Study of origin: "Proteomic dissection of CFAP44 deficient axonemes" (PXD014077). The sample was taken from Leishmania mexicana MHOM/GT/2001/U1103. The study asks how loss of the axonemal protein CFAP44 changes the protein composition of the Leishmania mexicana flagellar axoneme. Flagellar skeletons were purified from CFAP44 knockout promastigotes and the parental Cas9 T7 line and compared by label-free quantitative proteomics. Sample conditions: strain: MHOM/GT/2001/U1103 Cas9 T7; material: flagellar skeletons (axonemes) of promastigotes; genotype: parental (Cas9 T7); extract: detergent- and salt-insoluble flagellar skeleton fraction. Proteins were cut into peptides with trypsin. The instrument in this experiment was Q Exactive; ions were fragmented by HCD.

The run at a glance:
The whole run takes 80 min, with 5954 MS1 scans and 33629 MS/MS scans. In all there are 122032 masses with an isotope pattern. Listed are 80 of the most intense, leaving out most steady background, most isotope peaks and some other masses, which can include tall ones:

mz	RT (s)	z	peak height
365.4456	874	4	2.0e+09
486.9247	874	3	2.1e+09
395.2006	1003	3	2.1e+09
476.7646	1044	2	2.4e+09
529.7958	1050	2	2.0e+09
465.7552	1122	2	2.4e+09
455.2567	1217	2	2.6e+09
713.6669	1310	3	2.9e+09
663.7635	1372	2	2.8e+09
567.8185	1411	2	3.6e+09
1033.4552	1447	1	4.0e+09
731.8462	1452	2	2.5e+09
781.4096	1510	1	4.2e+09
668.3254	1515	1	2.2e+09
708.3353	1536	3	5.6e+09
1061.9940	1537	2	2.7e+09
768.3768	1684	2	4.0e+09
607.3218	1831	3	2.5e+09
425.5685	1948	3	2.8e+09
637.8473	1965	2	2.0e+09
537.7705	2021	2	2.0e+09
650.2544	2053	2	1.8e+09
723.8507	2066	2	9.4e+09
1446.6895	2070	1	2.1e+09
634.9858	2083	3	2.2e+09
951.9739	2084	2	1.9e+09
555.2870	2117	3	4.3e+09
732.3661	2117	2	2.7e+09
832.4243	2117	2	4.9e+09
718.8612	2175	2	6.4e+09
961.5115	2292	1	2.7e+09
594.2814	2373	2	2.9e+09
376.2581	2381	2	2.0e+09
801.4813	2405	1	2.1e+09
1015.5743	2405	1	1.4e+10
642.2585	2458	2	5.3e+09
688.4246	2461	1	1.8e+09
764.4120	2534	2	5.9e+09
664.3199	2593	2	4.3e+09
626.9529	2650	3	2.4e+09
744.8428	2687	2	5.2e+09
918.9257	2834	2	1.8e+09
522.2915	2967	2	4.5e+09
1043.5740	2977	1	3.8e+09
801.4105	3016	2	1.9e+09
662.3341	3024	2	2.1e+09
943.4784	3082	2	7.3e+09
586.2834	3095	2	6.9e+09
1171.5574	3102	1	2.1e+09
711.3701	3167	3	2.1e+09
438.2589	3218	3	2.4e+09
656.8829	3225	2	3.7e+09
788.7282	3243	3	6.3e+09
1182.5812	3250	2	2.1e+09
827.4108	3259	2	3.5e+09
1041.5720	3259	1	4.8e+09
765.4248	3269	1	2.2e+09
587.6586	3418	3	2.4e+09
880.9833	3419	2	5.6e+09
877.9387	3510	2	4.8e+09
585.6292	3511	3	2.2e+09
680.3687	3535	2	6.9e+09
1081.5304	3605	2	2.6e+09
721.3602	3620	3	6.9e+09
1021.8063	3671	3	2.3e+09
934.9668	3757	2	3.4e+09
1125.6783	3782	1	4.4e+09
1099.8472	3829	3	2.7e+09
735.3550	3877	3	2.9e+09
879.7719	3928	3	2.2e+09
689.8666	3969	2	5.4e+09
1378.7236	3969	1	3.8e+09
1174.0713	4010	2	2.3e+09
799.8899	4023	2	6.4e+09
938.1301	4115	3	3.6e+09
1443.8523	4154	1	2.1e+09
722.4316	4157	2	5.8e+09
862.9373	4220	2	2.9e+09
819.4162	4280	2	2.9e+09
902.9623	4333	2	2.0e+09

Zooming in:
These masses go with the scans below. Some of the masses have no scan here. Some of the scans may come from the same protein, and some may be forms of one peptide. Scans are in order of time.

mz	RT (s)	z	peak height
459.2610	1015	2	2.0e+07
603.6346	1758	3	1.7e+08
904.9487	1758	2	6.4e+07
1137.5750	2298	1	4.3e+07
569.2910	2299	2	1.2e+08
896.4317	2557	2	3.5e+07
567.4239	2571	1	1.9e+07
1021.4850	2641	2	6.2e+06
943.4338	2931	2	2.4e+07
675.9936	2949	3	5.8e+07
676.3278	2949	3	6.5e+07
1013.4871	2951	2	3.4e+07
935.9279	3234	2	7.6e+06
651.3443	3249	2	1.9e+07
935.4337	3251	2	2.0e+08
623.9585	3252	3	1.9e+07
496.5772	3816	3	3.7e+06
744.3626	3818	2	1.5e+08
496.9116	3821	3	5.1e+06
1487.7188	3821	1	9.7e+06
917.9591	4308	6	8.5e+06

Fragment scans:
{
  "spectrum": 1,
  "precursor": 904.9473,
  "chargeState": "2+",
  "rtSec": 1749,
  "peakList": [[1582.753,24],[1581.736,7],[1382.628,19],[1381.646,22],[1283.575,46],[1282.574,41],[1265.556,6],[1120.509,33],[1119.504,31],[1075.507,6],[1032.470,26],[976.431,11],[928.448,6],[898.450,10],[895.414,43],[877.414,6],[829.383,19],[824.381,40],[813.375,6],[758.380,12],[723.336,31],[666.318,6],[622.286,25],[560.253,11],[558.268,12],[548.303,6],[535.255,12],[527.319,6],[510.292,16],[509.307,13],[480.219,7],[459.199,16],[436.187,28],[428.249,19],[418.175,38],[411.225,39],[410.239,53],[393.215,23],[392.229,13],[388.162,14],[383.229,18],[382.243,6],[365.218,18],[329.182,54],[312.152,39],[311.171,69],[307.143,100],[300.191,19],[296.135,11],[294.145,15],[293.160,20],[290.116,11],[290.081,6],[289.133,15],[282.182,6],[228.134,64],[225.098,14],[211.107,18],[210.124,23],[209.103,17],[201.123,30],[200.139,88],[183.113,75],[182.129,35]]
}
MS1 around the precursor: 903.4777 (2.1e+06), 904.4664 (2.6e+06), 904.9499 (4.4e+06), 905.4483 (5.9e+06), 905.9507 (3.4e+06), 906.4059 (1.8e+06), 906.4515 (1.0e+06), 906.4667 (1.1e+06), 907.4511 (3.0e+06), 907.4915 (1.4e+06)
Best hit: QVTVVYSHATTSVEC[Carbamidomethyl]K
Posterior probability: 99%
Close rivals: none found
From: 40S ribosomal protein S27-1 (LMXM_36_3750, E9ATF7)
Peak labels:
mz,ion
183.113,int(VT-H2O)
200.139,a2
201.123,int(VT)
209.103,int(HA)
210.124,b2-H2O
211.107,b2-NH3
225.098,int(SH)
228.134,b2
282.182,int(VTV-H2O)
289.133,y2-H2O
290.081,int(EC[Carbamidomethyl])
290.116,y2-NH3
296.135,int(SHA)
300.191,int(VTV)
307.143,y2
311.171,b3-H2O
312.152,b3-NH3
329.182,b3
388.162,int(YSH)
410.239,b4-H2O
411.225,b4-NH3
418.175,y3-H2O
428.249,b4
436.187,y3
459.199,int(YSHA)
509.307,b5-H2O
510.292,b5-NH3
527.319,b5
535.255,y4
560.253,y10++
622.286,y5
723.336,y6
824.381,y7
877.414,y8-H2O
895.414,y8
1032.470,y9
1119.504,y10
1120.509,y10 iso1
1265.556,y11-NH3
1282.574,y11
1283.575,y11 iso1
1381.646,y12
1581.736,y14

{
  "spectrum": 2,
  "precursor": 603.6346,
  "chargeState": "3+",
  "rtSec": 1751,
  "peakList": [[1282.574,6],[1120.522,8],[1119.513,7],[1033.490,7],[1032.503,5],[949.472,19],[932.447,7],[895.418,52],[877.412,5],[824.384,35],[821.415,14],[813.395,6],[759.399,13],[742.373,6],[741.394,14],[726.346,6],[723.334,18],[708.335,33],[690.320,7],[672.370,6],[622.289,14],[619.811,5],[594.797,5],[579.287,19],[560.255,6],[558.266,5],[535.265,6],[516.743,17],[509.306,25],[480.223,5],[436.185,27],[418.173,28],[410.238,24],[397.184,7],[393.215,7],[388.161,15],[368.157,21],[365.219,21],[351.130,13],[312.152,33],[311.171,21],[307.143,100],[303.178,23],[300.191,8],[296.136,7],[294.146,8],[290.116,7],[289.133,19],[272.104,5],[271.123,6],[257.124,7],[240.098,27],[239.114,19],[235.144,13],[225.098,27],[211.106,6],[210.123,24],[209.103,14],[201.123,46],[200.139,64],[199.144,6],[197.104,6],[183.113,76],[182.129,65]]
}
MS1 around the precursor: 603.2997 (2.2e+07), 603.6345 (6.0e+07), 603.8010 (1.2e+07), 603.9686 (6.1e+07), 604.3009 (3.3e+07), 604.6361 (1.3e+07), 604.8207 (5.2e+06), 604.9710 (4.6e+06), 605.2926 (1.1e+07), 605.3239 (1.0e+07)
The same neutral mass as scan 1, at another charge and at about the same time. The peaks in common include that scan's y3, y5, y6, y7, y8, y10, y10++ and y11.
Best hit: QVTVVYSHATTSVEC[Carbamidomethyl]K
Posterior probability: 99%
Close rivals: none found
From: 40S ribosomal protein S27-1 (LMXM_36_3750, E9ATF7)
Peak labels:
mz,ion
183.113,int(VT-H2O)
197.104,int(SH-CO)
199.144,int(VV)
200.139,a2
201.123,int(VT)
209.103,int(HA)
210.123,b2-H2O
211.106,b2-NH3
225.098,int(SH)
289.133,y2-H2O
290.116,y2-NH3
296.136,int(SHA)
300.191,int(VTV)
307.143,y2
311.171,b3-H2O
312.152,b3-NH3
388.161,int(YSH)
397.184,int(SHAT)
410.238,b4-H2O
418.173,y3-H2O
436.185,y3
509.306,b5-H2O
516.743,y9++
560.255,y10++
622.289,y5
672.370,b6-H2O
723.334,y6
759.399,b7-H2O
824.384,y7
877.412,y8-H2O
895.418,y8
1119.513,y10
1120.522,y10 iso1
1282.574,y11
Looks chimeric with: QQQIEFEQR/2 at m/z 603.30, with b2 257.124, y2 303.178, y4 579.287, y5 708.335, y6 821.415, y7 949.472

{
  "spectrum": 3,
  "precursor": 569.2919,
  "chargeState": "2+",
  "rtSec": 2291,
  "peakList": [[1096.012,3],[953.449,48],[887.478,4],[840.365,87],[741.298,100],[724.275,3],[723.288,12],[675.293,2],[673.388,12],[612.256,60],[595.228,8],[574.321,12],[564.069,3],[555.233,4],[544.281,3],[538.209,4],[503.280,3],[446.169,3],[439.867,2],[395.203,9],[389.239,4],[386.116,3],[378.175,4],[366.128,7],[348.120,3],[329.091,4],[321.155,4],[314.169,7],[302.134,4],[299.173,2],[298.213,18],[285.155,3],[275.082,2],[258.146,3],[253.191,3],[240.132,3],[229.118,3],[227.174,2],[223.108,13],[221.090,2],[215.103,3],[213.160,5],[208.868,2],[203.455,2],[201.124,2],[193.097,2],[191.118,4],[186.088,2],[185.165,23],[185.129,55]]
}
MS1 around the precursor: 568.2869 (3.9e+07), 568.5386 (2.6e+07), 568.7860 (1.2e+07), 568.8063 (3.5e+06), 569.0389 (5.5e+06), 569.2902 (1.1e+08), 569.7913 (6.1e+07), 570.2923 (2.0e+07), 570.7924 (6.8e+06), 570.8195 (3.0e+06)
Best hit: ALLVEGC[Carbamidomethyl]GYR
Posterior probability: 99%
Close rivals: none found
From: 40S ribosomal protein S27-1 (LMXM_36_3750, E9ATF7)
Peak labels:
mz,ion
185.129,b2
185.165,int(LV-CO)
193.097,int(GY-CO)
201.124,int(VE-CO)
213.160,int(LV)
221.090,int(GY)
227.174,int(LL)
229.118,int(VE)
275.082,int(GC[Carbamidomethyl]G)
298.213,b3
321.155,y2-NH3
378.175,y3-NH3
395.203,y3
446.169,int(VEGC[Carbamidomethyl])
538.209,y4-NH3
555.233,y4
595.228,y5-NH3
612.256,y5
723.288,y6-H2O
724.275,y6-NH3
741.298,y6
840.365,y7
953.449,y8

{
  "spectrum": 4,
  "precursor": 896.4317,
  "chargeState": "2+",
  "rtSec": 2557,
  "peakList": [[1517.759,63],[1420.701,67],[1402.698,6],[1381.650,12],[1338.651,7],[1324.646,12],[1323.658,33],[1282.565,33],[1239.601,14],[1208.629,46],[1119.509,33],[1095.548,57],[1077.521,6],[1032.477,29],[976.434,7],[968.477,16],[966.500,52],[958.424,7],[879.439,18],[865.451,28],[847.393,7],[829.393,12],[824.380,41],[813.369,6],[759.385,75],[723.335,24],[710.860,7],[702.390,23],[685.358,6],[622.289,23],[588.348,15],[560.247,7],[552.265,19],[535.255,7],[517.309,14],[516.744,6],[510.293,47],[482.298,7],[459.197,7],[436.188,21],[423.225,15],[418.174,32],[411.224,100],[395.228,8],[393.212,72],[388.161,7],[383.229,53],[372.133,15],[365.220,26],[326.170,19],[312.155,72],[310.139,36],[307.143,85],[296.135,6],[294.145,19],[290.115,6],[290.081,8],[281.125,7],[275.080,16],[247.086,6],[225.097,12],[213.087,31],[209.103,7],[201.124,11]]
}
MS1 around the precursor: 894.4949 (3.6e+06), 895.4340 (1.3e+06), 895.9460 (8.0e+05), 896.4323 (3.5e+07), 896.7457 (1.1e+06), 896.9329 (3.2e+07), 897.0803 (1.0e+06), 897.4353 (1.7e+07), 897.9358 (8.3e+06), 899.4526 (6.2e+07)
Relative to scan 1, this peptide measures about 17.03 Da lighter. Recurring here: scan 1's y4, y5, y6, y7, y9, y10, y11 and y12. Shifted by that mass: scan 1's b3 to 312.155, b4 to 411.224, b5 to 510.293.
Best hit: [Gln->pyro-Glu]-QVTVVYSHATTSVEC[Carbamidomethyl]K
Posterior probability: 99%
Close rivals: none found
From: 40S ribosomal protein S27-1 (LMXM_36_3750, E9ATF7)
Peak labels:
mz,ion
201.124,int(VT)
209.103,int(HA)
225.097,int(SH)
290.081,int(EC[Carbamidomethyl])
290.115,y2-NH3
294.145,b3-H2O
296.135,int(SHA)
307.143,y2
312.155,b3
383.229,a4
388.161,int(YSH)
393.212,b4-H2O
411.224,b4
418.174,y3-H2O
436.188,y3
459.197,int(YSHA)
482.298,a5
510.293,b5
516.744,y9++
535.255,y4
622.289,y5
723.335,y6
824.380,y7
879.439,b8-H2O
968.477,b9
1032.477,y9
1119.509,y10
1239.601,b12-H2O
1282.565,y11
1381.650,y12
Looks chimeric with: NC[Carbamidomethyl]PPDLETYNATLQR/2 at m/z 896.42, with b2 275.080, b3 372.133, y4 517.309, y5 588.348, y6 702.390, y7 865.451, y8 966.500, y9 1095.548, y10 1208.629, y11 1323.658, y12 1420.701, y13 1517.759

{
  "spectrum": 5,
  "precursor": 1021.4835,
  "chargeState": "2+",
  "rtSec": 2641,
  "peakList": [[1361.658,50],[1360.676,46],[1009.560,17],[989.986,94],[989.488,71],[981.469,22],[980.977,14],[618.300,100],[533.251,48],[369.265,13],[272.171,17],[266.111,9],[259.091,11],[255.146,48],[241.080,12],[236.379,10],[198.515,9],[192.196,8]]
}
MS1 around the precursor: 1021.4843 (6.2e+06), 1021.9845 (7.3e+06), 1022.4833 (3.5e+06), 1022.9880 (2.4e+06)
Best hit: RLVQGPNSYFM[Oxidation]DVSC[Carbamidomethyl]PR
Posterior probability: 60%
Close rivals: none found
From: 40S ribosomal protein S27-1 (LMXM_36_3750, E9ATF7), if the peptide is right
Peak labels:
mz,ion
255.146,y2-NH3
272.171,y2
369.265,b3
618.300,y5
989.488,parent-CH4SO++
989.986,parent-CH4SO++ iso1

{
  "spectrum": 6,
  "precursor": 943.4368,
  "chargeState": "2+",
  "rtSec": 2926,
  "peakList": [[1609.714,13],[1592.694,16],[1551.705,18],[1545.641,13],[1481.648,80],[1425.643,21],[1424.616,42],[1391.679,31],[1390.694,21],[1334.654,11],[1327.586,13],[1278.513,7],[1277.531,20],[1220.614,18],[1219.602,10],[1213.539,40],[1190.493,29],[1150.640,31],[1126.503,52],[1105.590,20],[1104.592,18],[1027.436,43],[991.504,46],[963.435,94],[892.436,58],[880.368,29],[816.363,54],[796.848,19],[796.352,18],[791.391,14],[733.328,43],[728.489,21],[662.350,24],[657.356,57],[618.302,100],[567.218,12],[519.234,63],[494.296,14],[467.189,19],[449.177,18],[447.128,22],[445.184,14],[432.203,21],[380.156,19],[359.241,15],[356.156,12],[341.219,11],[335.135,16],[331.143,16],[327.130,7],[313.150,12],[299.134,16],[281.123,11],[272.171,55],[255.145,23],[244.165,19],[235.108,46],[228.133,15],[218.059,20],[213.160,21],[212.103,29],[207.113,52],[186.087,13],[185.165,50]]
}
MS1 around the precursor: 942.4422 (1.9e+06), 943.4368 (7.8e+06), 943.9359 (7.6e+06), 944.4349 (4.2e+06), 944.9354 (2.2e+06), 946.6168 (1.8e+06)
Best hit: LVQGPNSYFM[Oxidation]DVSC[Carbamidomethyl]PR
Posterior probability: 99%
Close rivals: none found
From: 40S ribosomal protein S27-1 (LMXM_36_3750, E9ATF7)
Peak labels:
mz,ion
185.165,a2
213.160,b2
255.145,y2-NH3
272.171,y2
281.123,int(PNS-H2O)
299.134,int(PNS)
341.219,b3
356.156,int(GPNS)
432.203,y3
519.234,y4
618.302,y5
733.328,y6
816.363,y7-CH4SO
880.368,y7
963.435,y8-CH4SO
1027.436,y8
1126.503,y9-CH4SO
1190.493,y9
1277.531,y10
1481.648,y13-CH4SO
1545.641,y13
1609.714,y14-CH4SO
Looks chimeric with: C[Carbamidomethyl]GINYQPPTVVPGGDLAK/2 at m/z 943.48, with b2 218.059, b3 331.143, b4 445.184, y7 657.356, y12 1150.640

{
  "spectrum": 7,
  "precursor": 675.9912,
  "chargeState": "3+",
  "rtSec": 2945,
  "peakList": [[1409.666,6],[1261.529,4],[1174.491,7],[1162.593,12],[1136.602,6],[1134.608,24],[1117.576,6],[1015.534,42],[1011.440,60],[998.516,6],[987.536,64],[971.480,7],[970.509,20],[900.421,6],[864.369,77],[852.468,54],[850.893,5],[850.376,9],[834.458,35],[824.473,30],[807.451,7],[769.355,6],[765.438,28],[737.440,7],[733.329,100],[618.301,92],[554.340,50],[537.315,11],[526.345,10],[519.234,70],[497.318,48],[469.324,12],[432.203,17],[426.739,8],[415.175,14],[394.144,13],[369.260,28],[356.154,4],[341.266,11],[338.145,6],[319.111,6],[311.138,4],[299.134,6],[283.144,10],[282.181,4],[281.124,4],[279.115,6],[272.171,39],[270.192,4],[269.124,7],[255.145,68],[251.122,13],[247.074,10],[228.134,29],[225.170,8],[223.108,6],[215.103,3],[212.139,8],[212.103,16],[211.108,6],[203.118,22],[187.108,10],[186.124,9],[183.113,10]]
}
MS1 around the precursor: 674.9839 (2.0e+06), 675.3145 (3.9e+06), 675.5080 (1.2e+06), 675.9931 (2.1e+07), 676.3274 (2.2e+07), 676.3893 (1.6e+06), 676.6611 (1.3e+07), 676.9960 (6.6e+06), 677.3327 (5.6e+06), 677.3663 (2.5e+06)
Against scan 6, the neutral mass is about 140.09 Da heavier. Recurring here: that scan's y2, y3, y4, y5 and y6.
Best hit: RLVQGPNSYFMDVSC[Carbamidomethyl]PR
Posterior probability: 99%
Close rivals: none found
From: 40S ribosomal protein S27-1 (LMXM_36_3750, E9ATF7)
Peak labels:
mz,ion
187.108,int(VS)
212.103,int(PN)
215.103,int(DV)
228.134,int(VQ)
247.074,int(MD)
251.122,int(FM-CO)
255.145,y2-NH3
269.124,int(GPN)
270.192,b2
272.171,y2
279.115,int(FM)
281.124,int(PNS-H2O)
283.144,int(YF-CO)
299.134,int(PNS)
311.138,int(YF)
341.266,a3
356.154,int(GPNS)
369.260,b3
394.144,int(FMD)
415.175,y3-NH3
426.739,b8++
432.203,y3
469.324,a4
497.318,b4
519.234,y4
526.345,a5
537.315,b5-NH3
554.340,b5
618.301,y5
733.329,y6
737.440,a7
765.438,b7
824.473,a8
834.458,b8-H2O
852.468,b8
864.369,y7
987.536,a9
1011.440,y8
1015.534,b9
1134.608,a10
1162.593,b10
1174.491,y9
1261.529,y10

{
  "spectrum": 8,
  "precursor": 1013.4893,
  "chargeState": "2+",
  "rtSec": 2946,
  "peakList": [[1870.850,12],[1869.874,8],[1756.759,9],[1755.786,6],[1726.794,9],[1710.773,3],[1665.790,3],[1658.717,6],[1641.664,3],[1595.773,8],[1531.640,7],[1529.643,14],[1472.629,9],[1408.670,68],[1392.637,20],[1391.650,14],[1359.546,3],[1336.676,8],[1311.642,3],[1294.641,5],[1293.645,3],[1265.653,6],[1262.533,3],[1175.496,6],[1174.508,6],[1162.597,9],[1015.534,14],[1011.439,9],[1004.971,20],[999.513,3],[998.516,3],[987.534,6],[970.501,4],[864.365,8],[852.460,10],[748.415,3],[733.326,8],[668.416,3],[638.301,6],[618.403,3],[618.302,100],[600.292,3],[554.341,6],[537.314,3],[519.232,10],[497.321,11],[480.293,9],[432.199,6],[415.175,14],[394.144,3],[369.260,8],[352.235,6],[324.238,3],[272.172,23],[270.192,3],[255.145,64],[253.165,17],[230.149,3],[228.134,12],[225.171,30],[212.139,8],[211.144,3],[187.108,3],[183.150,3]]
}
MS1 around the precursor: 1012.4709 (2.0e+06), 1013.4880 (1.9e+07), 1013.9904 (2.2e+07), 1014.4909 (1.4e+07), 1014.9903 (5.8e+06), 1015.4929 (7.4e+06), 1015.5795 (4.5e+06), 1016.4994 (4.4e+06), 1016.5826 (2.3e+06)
Same neutral mass as scan 7, at another charge and at about the same time. Shared peaks include that scan's y2, y3, y4, y5, y6, y7, y8 and y9.
Best hit: RLVQGPNSYFMDVSC[Carbamidomethyl]PR
Posterior probability: 99%
Close rivals: none found
From: 40S ribosomal protein S27-1 (LMXM_36_3750, E9ATF7)
Peak labels:
mz,ion
187.108,int(VS)
228.134,int(VQ)
253.165,b2-NH3
255.145,y2-NH3
270.192,b2
272.172,y2
352.235,b3-NH3
369.260,b3
394.144,int(FMD)
415.175,y3-NH3
432.199,y3
480.293,b4-NH3
497.321,b4
519.232,y4
537.314,b5-NH3
554.341,b5
600.292,y5-H2O
618.302,y5
733.326,y6
748.415,b7-NH3
852.460,b8
864.365,y7
987.534,a9
998.516,b9-NH3
999.513,b9-NH3 iso1
1004.971,parent-NH3++
1011.439,y8
1015.534,b9
1162.597,b10
1174.508,y9
1265.653,a11
1293.645,b11
1391.650,b12-NH3
1408.670,b12
1472.629,y12
1529.643,y13
1756.759,y15
1869.874,y16

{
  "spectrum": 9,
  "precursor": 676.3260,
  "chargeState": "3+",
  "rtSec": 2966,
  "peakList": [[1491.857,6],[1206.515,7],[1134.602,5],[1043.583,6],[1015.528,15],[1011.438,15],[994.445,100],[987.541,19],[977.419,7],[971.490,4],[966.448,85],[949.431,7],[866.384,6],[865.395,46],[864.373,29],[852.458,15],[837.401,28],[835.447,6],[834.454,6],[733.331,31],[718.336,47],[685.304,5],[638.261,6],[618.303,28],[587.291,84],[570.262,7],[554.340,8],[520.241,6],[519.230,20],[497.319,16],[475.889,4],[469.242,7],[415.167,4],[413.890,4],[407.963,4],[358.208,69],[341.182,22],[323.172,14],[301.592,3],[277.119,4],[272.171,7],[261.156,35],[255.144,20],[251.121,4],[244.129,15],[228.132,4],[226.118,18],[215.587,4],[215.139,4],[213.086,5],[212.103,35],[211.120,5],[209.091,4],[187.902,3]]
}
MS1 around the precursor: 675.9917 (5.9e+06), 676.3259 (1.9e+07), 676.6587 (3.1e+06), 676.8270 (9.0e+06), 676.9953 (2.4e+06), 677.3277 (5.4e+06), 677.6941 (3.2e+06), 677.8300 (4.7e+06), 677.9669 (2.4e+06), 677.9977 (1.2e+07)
Best hit: RLVQGPNSYFMDVSC[Carbamidomethyl]PR selected as M+1
Posterior probability: 99%
Close rivals: none found
From: 40S ribosomal protein S27-1 (LMXM_36_3750, E9ATF7)
Peak labels:
mz,ion
255.144,y2-NH3
272.171,y2
497.319,b4
519.230,y4
554.340,b5
618.303,y5
733.331,y6
834.454,b8-H2O
835.447,b8-NH3
852.458,b8
864.373,y7
987.541,a9
1011.438,y8
1015.528,b9

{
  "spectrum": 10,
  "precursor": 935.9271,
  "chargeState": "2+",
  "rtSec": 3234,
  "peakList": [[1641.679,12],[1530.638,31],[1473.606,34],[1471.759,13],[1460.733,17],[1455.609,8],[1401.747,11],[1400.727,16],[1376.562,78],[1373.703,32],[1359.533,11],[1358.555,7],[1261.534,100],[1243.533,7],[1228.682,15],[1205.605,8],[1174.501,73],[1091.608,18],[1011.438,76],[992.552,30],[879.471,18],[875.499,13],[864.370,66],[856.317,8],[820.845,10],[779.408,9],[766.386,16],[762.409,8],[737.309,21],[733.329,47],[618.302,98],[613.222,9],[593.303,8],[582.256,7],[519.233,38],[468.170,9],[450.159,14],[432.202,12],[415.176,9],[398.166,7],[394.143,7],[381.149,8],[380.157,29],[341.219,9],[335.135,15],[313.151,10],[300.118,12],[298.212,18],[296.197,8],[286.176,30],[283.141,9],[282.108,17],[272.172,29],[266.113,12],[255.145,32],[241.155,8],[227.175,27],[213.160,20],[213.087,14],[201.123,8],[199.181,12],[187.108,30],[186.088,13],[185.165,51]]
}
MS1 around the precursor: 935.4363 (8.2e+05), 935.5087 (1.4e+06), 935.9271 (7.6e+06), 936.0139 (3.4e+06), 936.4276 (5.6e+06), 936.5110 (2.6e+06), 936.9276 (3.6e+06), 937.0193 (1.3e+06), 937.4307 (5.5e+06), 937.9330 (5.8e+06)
Compared with scan 6, this peptide measures about 15.02 Da lighter. Shared peaks include scan 6's b2, b3, y2, y3, y4, y5 and y6. Moved by the same mass: that scan's y13 to 1530.638.
Best hit: LVQGPN[Deamidated]SYFMDVSC[Carbamidomethyl]PR
Posterior probability: 99%
Close rivals: none found
From: 40S ribosomal protein S27-1 (LMXM_36_3750, E9ATF7)
Peak labels:
mz,ion
185.165,a2
186.088,int(QG)
187.108,int(VS)
213.087,int(PN[Deamidated])
213.160,b2
255.145,y2-NH3
272.172,y2
282.108,int(PN[Deamidated]S-H2O)
283.141,int(QGP)
300.118,int(PN[Deamidated]S)
341.219,b3
394.143,int(FMD)
398.166,int(QGPN[Deamidated])
415.176,y3-NH3
432.202,y3
519.233,y4
618.302,y5
733.329,y6
737.309,y12++
820.845,y14-H2O++
864.370,y7
1011.438,y8
1174.501,y9
1243.533,y10-H2O
1261.534,y10
1358.555,y11-H2O
1359.533,y11-NH3
1376.562,y11
1455.609,y12-H2O
1473.606,y12
1530.638,y13
1641.679,y14-NH3

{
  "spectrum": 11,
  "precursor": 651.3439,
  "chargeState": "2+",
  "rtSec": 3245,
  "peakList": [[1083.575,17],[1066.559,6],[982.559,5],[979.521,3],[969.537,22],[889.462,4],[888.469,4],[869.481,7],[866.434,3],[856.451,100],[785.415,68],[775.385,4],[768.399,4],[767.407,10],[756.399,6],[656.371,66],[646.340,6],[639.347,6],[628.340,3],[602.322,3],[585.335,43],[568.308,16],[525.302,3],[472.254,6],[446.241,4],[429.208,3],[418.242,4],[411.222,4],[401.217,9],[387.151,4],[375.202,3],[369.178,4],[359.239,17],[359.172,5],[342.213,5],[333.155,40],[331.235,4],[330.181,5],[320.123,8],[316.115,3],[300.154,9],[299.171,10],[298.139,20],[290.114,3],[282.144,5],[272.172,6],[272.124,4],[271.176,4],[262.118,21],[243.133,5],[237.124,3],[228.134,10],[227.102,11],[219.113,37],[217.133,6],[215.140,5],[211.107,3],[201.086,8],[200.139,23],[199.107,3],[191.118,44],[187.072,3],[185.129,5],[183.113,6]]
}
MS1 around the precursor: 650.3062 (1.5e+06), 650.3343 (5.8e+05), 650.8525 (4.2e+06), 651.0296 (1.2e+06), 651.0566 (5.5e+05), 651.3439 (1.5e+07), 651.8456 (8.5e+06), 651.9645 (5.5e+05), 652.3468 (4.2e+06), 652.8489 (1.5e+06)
Best hit: AFNLAEAPEALR
Posterior probability: 99%
Close rivals: none found
From: Cytoplasmic dynein 2 heavy chain 1 (LMXM_27_1750, E9AZ75)
Peak labels:
mz,ion
185.129,int(LA)
191.118,a2
199.107,int(PE-CO)
200.139,int(NL-CO)
201.086,int(AE)
219.113,b2
227.102,int(PE)
228.134,int(NL)
262.118,int(FN)
271.176,y2-NH3
272.124,int(AEA)
298.139,int(EAP)
299.171,int(NLA)
333.155,b3
342.213,y3-NH3
359.239,y3
369.178,int(AEAP)
375.202,int(FNL)
411.222,int(PEAL)
418.242,a4
429.208,b4-NH3
446.241,b4
568.308,y5-NH3
585.335,y5
639.347,y6-NH3
656.371,y6
767.407,y7-H2O
785.415,y7
856.451,y8
969.537,y9
1066.559,y10-NH3
1083.575,y10

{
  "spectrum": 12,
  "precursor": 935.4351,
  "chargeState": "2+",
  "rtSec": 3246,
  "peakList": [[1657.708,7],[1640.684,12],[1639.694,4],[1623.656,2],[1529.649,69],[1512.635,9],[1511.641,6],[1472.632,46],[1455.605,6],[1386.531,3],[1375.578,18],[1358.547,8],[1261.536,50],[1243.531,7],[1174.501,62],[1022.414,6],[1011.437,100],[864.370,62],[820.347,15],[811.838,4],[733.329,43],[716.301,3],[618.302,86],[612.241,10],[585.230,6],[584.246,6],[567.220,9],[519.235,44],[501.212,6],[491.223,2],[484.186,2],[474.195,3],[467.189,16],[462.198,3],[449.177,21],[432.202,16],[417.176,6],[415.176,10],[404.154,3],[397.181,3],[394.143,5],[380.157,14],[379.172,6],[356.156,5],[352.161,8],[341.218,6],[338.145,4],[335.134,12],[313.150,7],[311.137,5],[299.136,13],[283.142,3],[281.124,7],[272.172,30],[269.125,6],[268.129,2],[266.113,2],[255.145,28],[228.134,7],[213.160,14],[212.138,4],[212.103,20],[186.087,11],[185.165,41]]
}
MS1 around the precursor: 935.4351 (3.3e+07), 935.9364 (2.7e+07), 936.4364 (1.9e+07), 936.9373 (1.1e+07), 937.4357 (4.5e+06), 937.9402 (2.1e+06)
Compared with scan 10, this peptide measures about 0.98 Da lighter. The peaks in common include that scan's y3, y4, y5, y6, y7, y8, y9 and y10. Moved by the same mass: scan 10's y11 to 1375.578, y12 to 1472.632, y13 to 1529.649.
Best hit: LVQGPNSYFMDVSC[Carbamidomethyl]PR
Posterior probability: 99%
Close rivals: none found
From: 40S ribosomal protein S27-1 (LMXM_36_3750, E9ATF7)
Peak labels:
mz,ion
185.165,a2
186.087,int(QG)
212.103,int(PN)
213.160,b2
228.134,int(VQ)
255.145,y2-NH3
269.125,int(GPN)
272.172,y2
281.124,int(PNS-H2O)
283.142,int(QGP)
299.136,int(PNS)
311.137,int(YF)
341.218,b3
356.156,int(GPNS)
394.143,int(FMD)
397.181,int(QGPN)
415.176,y3-NH3
432.202,y3
462.198,int(PNSY)
519.235,y4
618.302,y5
716.301,y6-NH3
733.329,y6
820.347,y14-H2O++
864.370,y7
1011.437,y8
1174.501,y9
1243.531,y10-H2O
1261.536,y10
1358.547,y11-NH3
1375.578,y11
1455.605,y12-NH3
1472.632,y12
1511.641,y13-H2O
1512.635,y13-NH3
1529.649,y13
1639.694,y14-H2O
1640.684,y14-NH3
1657.708,y14

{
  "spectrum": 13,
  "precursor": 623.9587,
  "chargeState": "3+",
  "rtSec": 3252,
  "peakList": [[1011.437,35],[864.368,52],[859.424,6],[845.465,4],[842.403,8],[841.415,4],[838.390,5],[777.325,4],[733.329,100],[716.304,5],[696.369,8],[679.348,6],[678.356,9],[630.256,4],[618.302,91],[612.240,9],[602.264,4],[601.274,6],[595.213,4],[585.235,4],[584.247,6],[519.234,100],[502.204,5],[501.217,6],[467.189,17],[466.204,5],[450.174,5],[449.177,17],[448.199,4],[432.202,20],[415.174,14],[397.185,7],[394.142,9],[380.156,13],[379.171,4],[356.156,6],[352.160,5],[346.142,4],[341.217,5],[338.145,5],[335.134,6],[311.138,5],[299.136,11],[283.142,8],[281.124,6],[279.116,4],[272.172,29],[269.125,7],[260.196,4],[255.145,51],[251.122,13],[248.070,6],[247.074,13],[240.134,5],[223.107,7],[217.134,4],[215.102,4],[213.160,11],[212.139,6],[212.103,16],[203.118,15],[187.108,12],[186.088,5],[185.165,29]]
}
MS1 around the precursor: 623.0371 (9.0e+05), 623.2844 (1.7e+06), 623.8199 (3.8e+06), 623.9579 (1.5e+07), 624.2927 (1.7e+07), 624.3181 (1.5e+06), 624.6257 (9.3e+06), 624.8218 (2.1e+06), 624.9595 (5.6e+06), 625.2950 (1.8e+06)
Same neutral mass as scan 12, in a different charge state and at about the same time. Shared peaks include that scan's b3, y2, y3, y4, y5, y6, y7 and y8.
Best hit: LVQGPNSYFMDVSC[Carbamidomethyl]PR
Posterior probability: 99%
Close rivals: none found
From: 40S ribosomal protein S27-1 (LMXM_36_3750, E9ATF7)
Peak labels:
mz,ion
185.165,a2
186.088,int(QG)
187.108,int(VS)
212.103,int(PN)
213.160,b2
215.102,int(DV)
247.074,int(MD)
248.070,int(SC[Carbamidomethyl])
251.122,int(FM-CO)
255.145,y2-NH3
269.125,int(GPN)
272.172,y2
279.116,int(FM)
281.124,int(PNS-H2O)
283.142,int(QGP)
299.136,int(PNS)
311.138,int(YF)
341.217,b3
346.142,int(MDV)
356.156,int(GPNS)
394.142,int(FMD)
397.185,int(QGPN)
415.174,y3-NH3
432.202,y3
502.204,y4-NH3
519.234,y4
601.274,y5-NH3
618.302,y5
678.356,b7-H2O
696.369,b7
716.304,y6-NH3
733.329,y6
841.415,b8-H2O
842.403,b8-NH3
859.424,b8
864.368,y7
1011.437,y8

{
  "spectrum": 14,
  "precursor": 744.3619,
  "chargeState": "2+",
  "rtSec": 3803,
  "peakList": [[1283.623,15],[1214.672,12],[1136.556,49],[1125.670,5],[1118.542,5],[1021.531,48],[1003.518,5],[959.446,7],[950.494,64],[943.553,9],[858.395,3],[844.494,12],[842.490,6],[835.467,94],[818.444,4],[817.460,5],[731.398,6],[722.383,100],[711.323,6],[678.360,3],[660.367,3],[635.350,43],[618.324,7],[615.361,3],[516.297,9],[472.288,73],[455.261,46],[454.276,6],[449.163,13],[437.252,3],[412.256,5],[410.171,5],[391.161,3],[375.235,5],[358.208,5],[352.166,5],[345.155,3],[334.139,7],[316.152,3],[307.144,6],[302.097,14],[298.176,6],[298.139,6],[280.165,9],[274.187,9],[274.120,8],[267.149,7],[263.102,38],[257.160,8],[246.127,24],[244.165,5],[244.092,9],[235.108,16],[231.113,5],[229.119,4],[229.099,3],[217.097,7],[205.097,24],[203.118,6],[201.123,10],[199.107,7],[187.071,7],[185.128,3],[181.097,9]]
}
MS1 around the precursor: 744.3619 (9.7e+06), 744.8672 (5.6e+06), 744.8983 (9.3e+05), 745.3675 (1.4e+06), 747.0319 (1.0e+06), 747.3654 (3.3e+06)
Best hit: GFFDADLSYPTVR
Posterior probability: 99%
Close rivals: none found
From: 40S ribosomal protein S27-1 (LMXM_36_3750, E9ATF7)
Peak labels:
mz,ion
181.097,int(PT-H2O)
187.071,int(DA)
199.107,int(PT)
201.123,int(LS)
205.097,b2
229.119,int(DL)
235.108,int(FD-CO)
257.160,y2-NH3
263.102,int(FD)
274.187,y2
280.165,int(PTV-H2O)
298.139,int(DLS-H2O)
298.176,int(PTV)
302.097,int(DAD)
316.152,int(DLS)
334.139,int(FDA)
352.166,b3
358.208,y3-NH3
375.235,y3
410.171,int(FFD)
454.276,y4-H2O
455.261,y4-NH3
472.288,y4
618.324,y5-NH3
635.350,y5
722.383,y6
817.460,y7-H2O
818.444,y7-NH3
835.467,y7
950.494,y8
1003.518,y9-H2O
1021.531,y9
1118.542,y10-H2O
1136.556,y10
1283.623,y11

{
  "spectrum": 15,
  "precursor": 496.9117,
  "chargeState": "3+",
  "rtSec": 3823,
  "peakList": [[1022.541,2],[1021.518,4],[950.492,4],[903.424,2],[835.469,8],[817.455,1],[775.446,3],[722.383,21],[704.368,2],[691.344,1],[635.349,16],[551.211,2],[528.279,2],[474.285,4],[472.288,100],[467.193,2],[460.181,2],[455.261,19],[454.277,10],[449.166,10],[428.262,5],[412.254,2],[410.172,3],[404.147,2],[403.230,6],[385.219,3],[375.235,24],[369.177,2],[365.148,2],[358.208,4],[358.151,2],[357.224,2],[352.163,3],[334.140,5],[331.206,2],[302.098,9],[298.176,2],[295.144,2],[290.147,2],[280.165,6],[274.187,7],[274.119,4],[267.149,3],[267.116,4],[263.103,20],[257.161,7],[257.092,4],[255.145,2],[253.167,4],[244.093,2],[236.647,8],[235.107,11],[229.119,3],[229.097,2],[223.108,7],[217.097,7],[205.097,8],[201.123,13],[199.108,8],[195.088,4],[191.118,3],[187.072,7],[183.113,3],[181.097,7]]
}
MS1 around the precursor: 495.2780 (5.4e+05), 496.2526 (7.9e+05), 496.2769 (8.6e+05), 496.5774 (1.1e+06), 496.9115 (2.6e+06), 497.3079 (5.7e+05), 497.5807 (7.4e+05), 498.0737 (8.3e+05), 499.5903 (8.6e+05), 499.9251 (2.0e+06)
Best hit: GFFDADLSYPTVR selected as M+1
Posterior probability: 99%
Close rivals: none found
From: 40S ribosomal protein S27-1 (LMXM_36_3750, E9ATF7)
Peak labels:
mz,ion
181.097,int(PT-H2O)
183.113,int(LS-H2O)
187.072,int(DA)
199.108,int(PT)
201.123,int(LS)
205.097,b2
229.119,int(DL)
235.107,int(FD-CO)
236.647,y4++
257.161,y2-NH3
263.103,int(FD)
267.149,int(FF-CO)
274.187,y2
280.165,int(PTV-H2O)
295.144,int(FF)
298.176,int(PTV)
302.098,int(DAD)
334.140,int(FDA)
352.163,b3
357.224,y3-H2O
358.208,y3-NH3
375.235,y3
410.172,int(FFD)
449.166,int(FDAD)
454.277,y4-H2O
455.261,y4-NH3
467.193,b4
472.288,y4
635.349,y5
704.368,y6-H2O
722.383,y6
817.455,y7-H2O
835.469,y7
950.492,y8

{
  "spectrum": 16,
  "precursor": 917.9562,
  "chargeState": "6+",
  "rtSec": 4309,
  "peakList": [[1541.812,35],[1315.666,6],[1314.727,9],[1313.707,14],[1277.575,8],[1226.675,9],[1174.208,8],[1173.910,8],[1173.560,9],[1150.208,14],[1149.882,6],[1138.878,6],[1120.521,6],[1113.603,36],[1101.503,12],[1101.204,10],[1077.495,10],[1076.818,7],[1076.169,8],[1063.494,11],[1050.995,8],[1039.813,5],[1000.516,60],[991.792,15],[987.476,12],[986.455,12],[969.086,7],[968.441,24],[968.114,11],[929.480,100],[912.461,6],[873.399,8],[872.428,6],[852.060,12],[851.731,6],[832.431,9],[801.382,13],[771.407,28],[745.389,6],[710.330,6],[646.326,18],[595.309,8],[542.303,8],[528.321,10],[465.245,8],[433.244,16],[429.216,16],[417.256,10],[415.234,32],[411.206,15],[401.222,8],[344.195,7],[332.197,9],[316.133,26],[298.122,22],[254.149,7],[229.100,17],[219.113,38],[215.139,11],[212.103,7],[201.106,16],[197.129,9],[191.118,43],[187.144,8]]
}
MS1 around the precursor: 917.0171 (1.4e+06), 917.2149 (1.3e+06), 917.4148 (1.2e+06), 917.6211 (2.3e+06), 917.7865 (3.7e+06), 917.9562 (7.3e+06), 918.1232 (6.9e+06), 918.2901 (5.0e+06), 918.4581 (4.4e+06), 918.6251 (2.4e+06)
Best hit: no confident match

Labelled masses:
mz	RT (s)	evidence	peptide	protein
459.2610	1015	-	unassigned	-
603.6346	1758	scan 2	QVTVVYSHATTSVEC[Carbamidomethyl]K	40S ribosomal protein S27-1 (E9ATF7)
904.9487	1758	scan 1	QVTVVYSHATTSVEC[Carbamidomethyl]K	40S ribosomal protein S27-1 (E9ATF7)
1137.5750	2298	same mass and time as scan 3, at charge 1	ALLVEGC[Carbamidomethyl]GYR	40S ribosomal protein S27-1 (E9ATF7)
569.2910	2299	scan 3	ALLVEGC[Carbamidomethyl]GYR	40S ribosomal protein S27-1 (E9ATF7)
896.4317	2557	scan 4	[Gln->pyro-Glu]-QVTVVYSHATTSVEC[Carbamidomethyl]K	40S ribosomal protein S27-1 (E9ATF7)
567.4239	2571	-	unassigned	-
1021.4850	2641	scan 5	RLVQGPNSYFM[Oxidation]DVSC[Carbamidomethyl]PR (uncertain)	40S ribosomal protein S27-1 (E9ATF7), if the peptide is right
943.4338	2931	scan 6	LVQGPNSYFM[Oxidation]DVSC[Carbamidomethyl]PR	40S ribosomal protein S27-1 (E9ATF7)
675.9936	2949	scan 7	RLVQGPNSYFMDVSC[Carbamidomethyl]PR	40S ribosomal protein S27-1 (E9ATF7)
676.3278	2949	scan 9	RLVQGPNSYFMDVSC[Carbamidomethyl]PR selected as M+1	40S ribosomal protein S27-1 (E9ATF7)
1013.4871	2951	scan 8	RLVQGPNSYFMDVSC[Carbamidomethyl]PR	40S ribosomal protein S27-1 (E9ATF7)
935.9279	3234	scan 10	LVQGPN[Deamidated]SYFMDVSC[Carbamidomethyl]PR	40S ribosomal protein S27-1 (E9ATF7)
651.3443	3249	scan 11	AFNLAEAPEALR	Cytoplasmic dynein 2 heavy chain 1 (E9AZ75)
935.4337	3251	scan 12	LVQGPNSYFMDVSC[Carbamidomethyl]PR	40S ribosomal protein S27-1 (E9ATF7)
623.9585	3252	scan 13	LVQGPNSYFMDVSC[Carbamidomethyl]PR	40S ribosomal protein S27-1 (E9ATF7)
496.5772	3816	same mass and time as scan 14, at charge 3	GFFDADLSYPTVR	40S ribosomal protein S27-1 (E9ATF7)
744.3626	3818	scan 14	GFFDADLSYPTVR	40S ribosomal protein S27-1 (E9ATF7)
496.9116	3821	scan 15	GFFDADLSYPTVR selected as M+1	40S ribosomal protein S27-1 (E9ATF7)
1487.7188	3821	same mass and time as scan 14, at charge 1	GFFDADLSYPTVR	40S ribosomal protein S27-1 (E9ATF7)
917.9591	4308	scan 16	unassigned	-

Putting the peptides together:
- Scans 1, 2, 3, 4, 6, 7, 8, 9, 10, 12, 13, 14 and 15: 5 peptides of 40S ribosomal protein S27-1 (LMXM_36_3750, E9ATF7). These scans cover residues 2-14, 24-40, 43-58 and 72-81 of its 86 residues. Scan 5 may belong here too.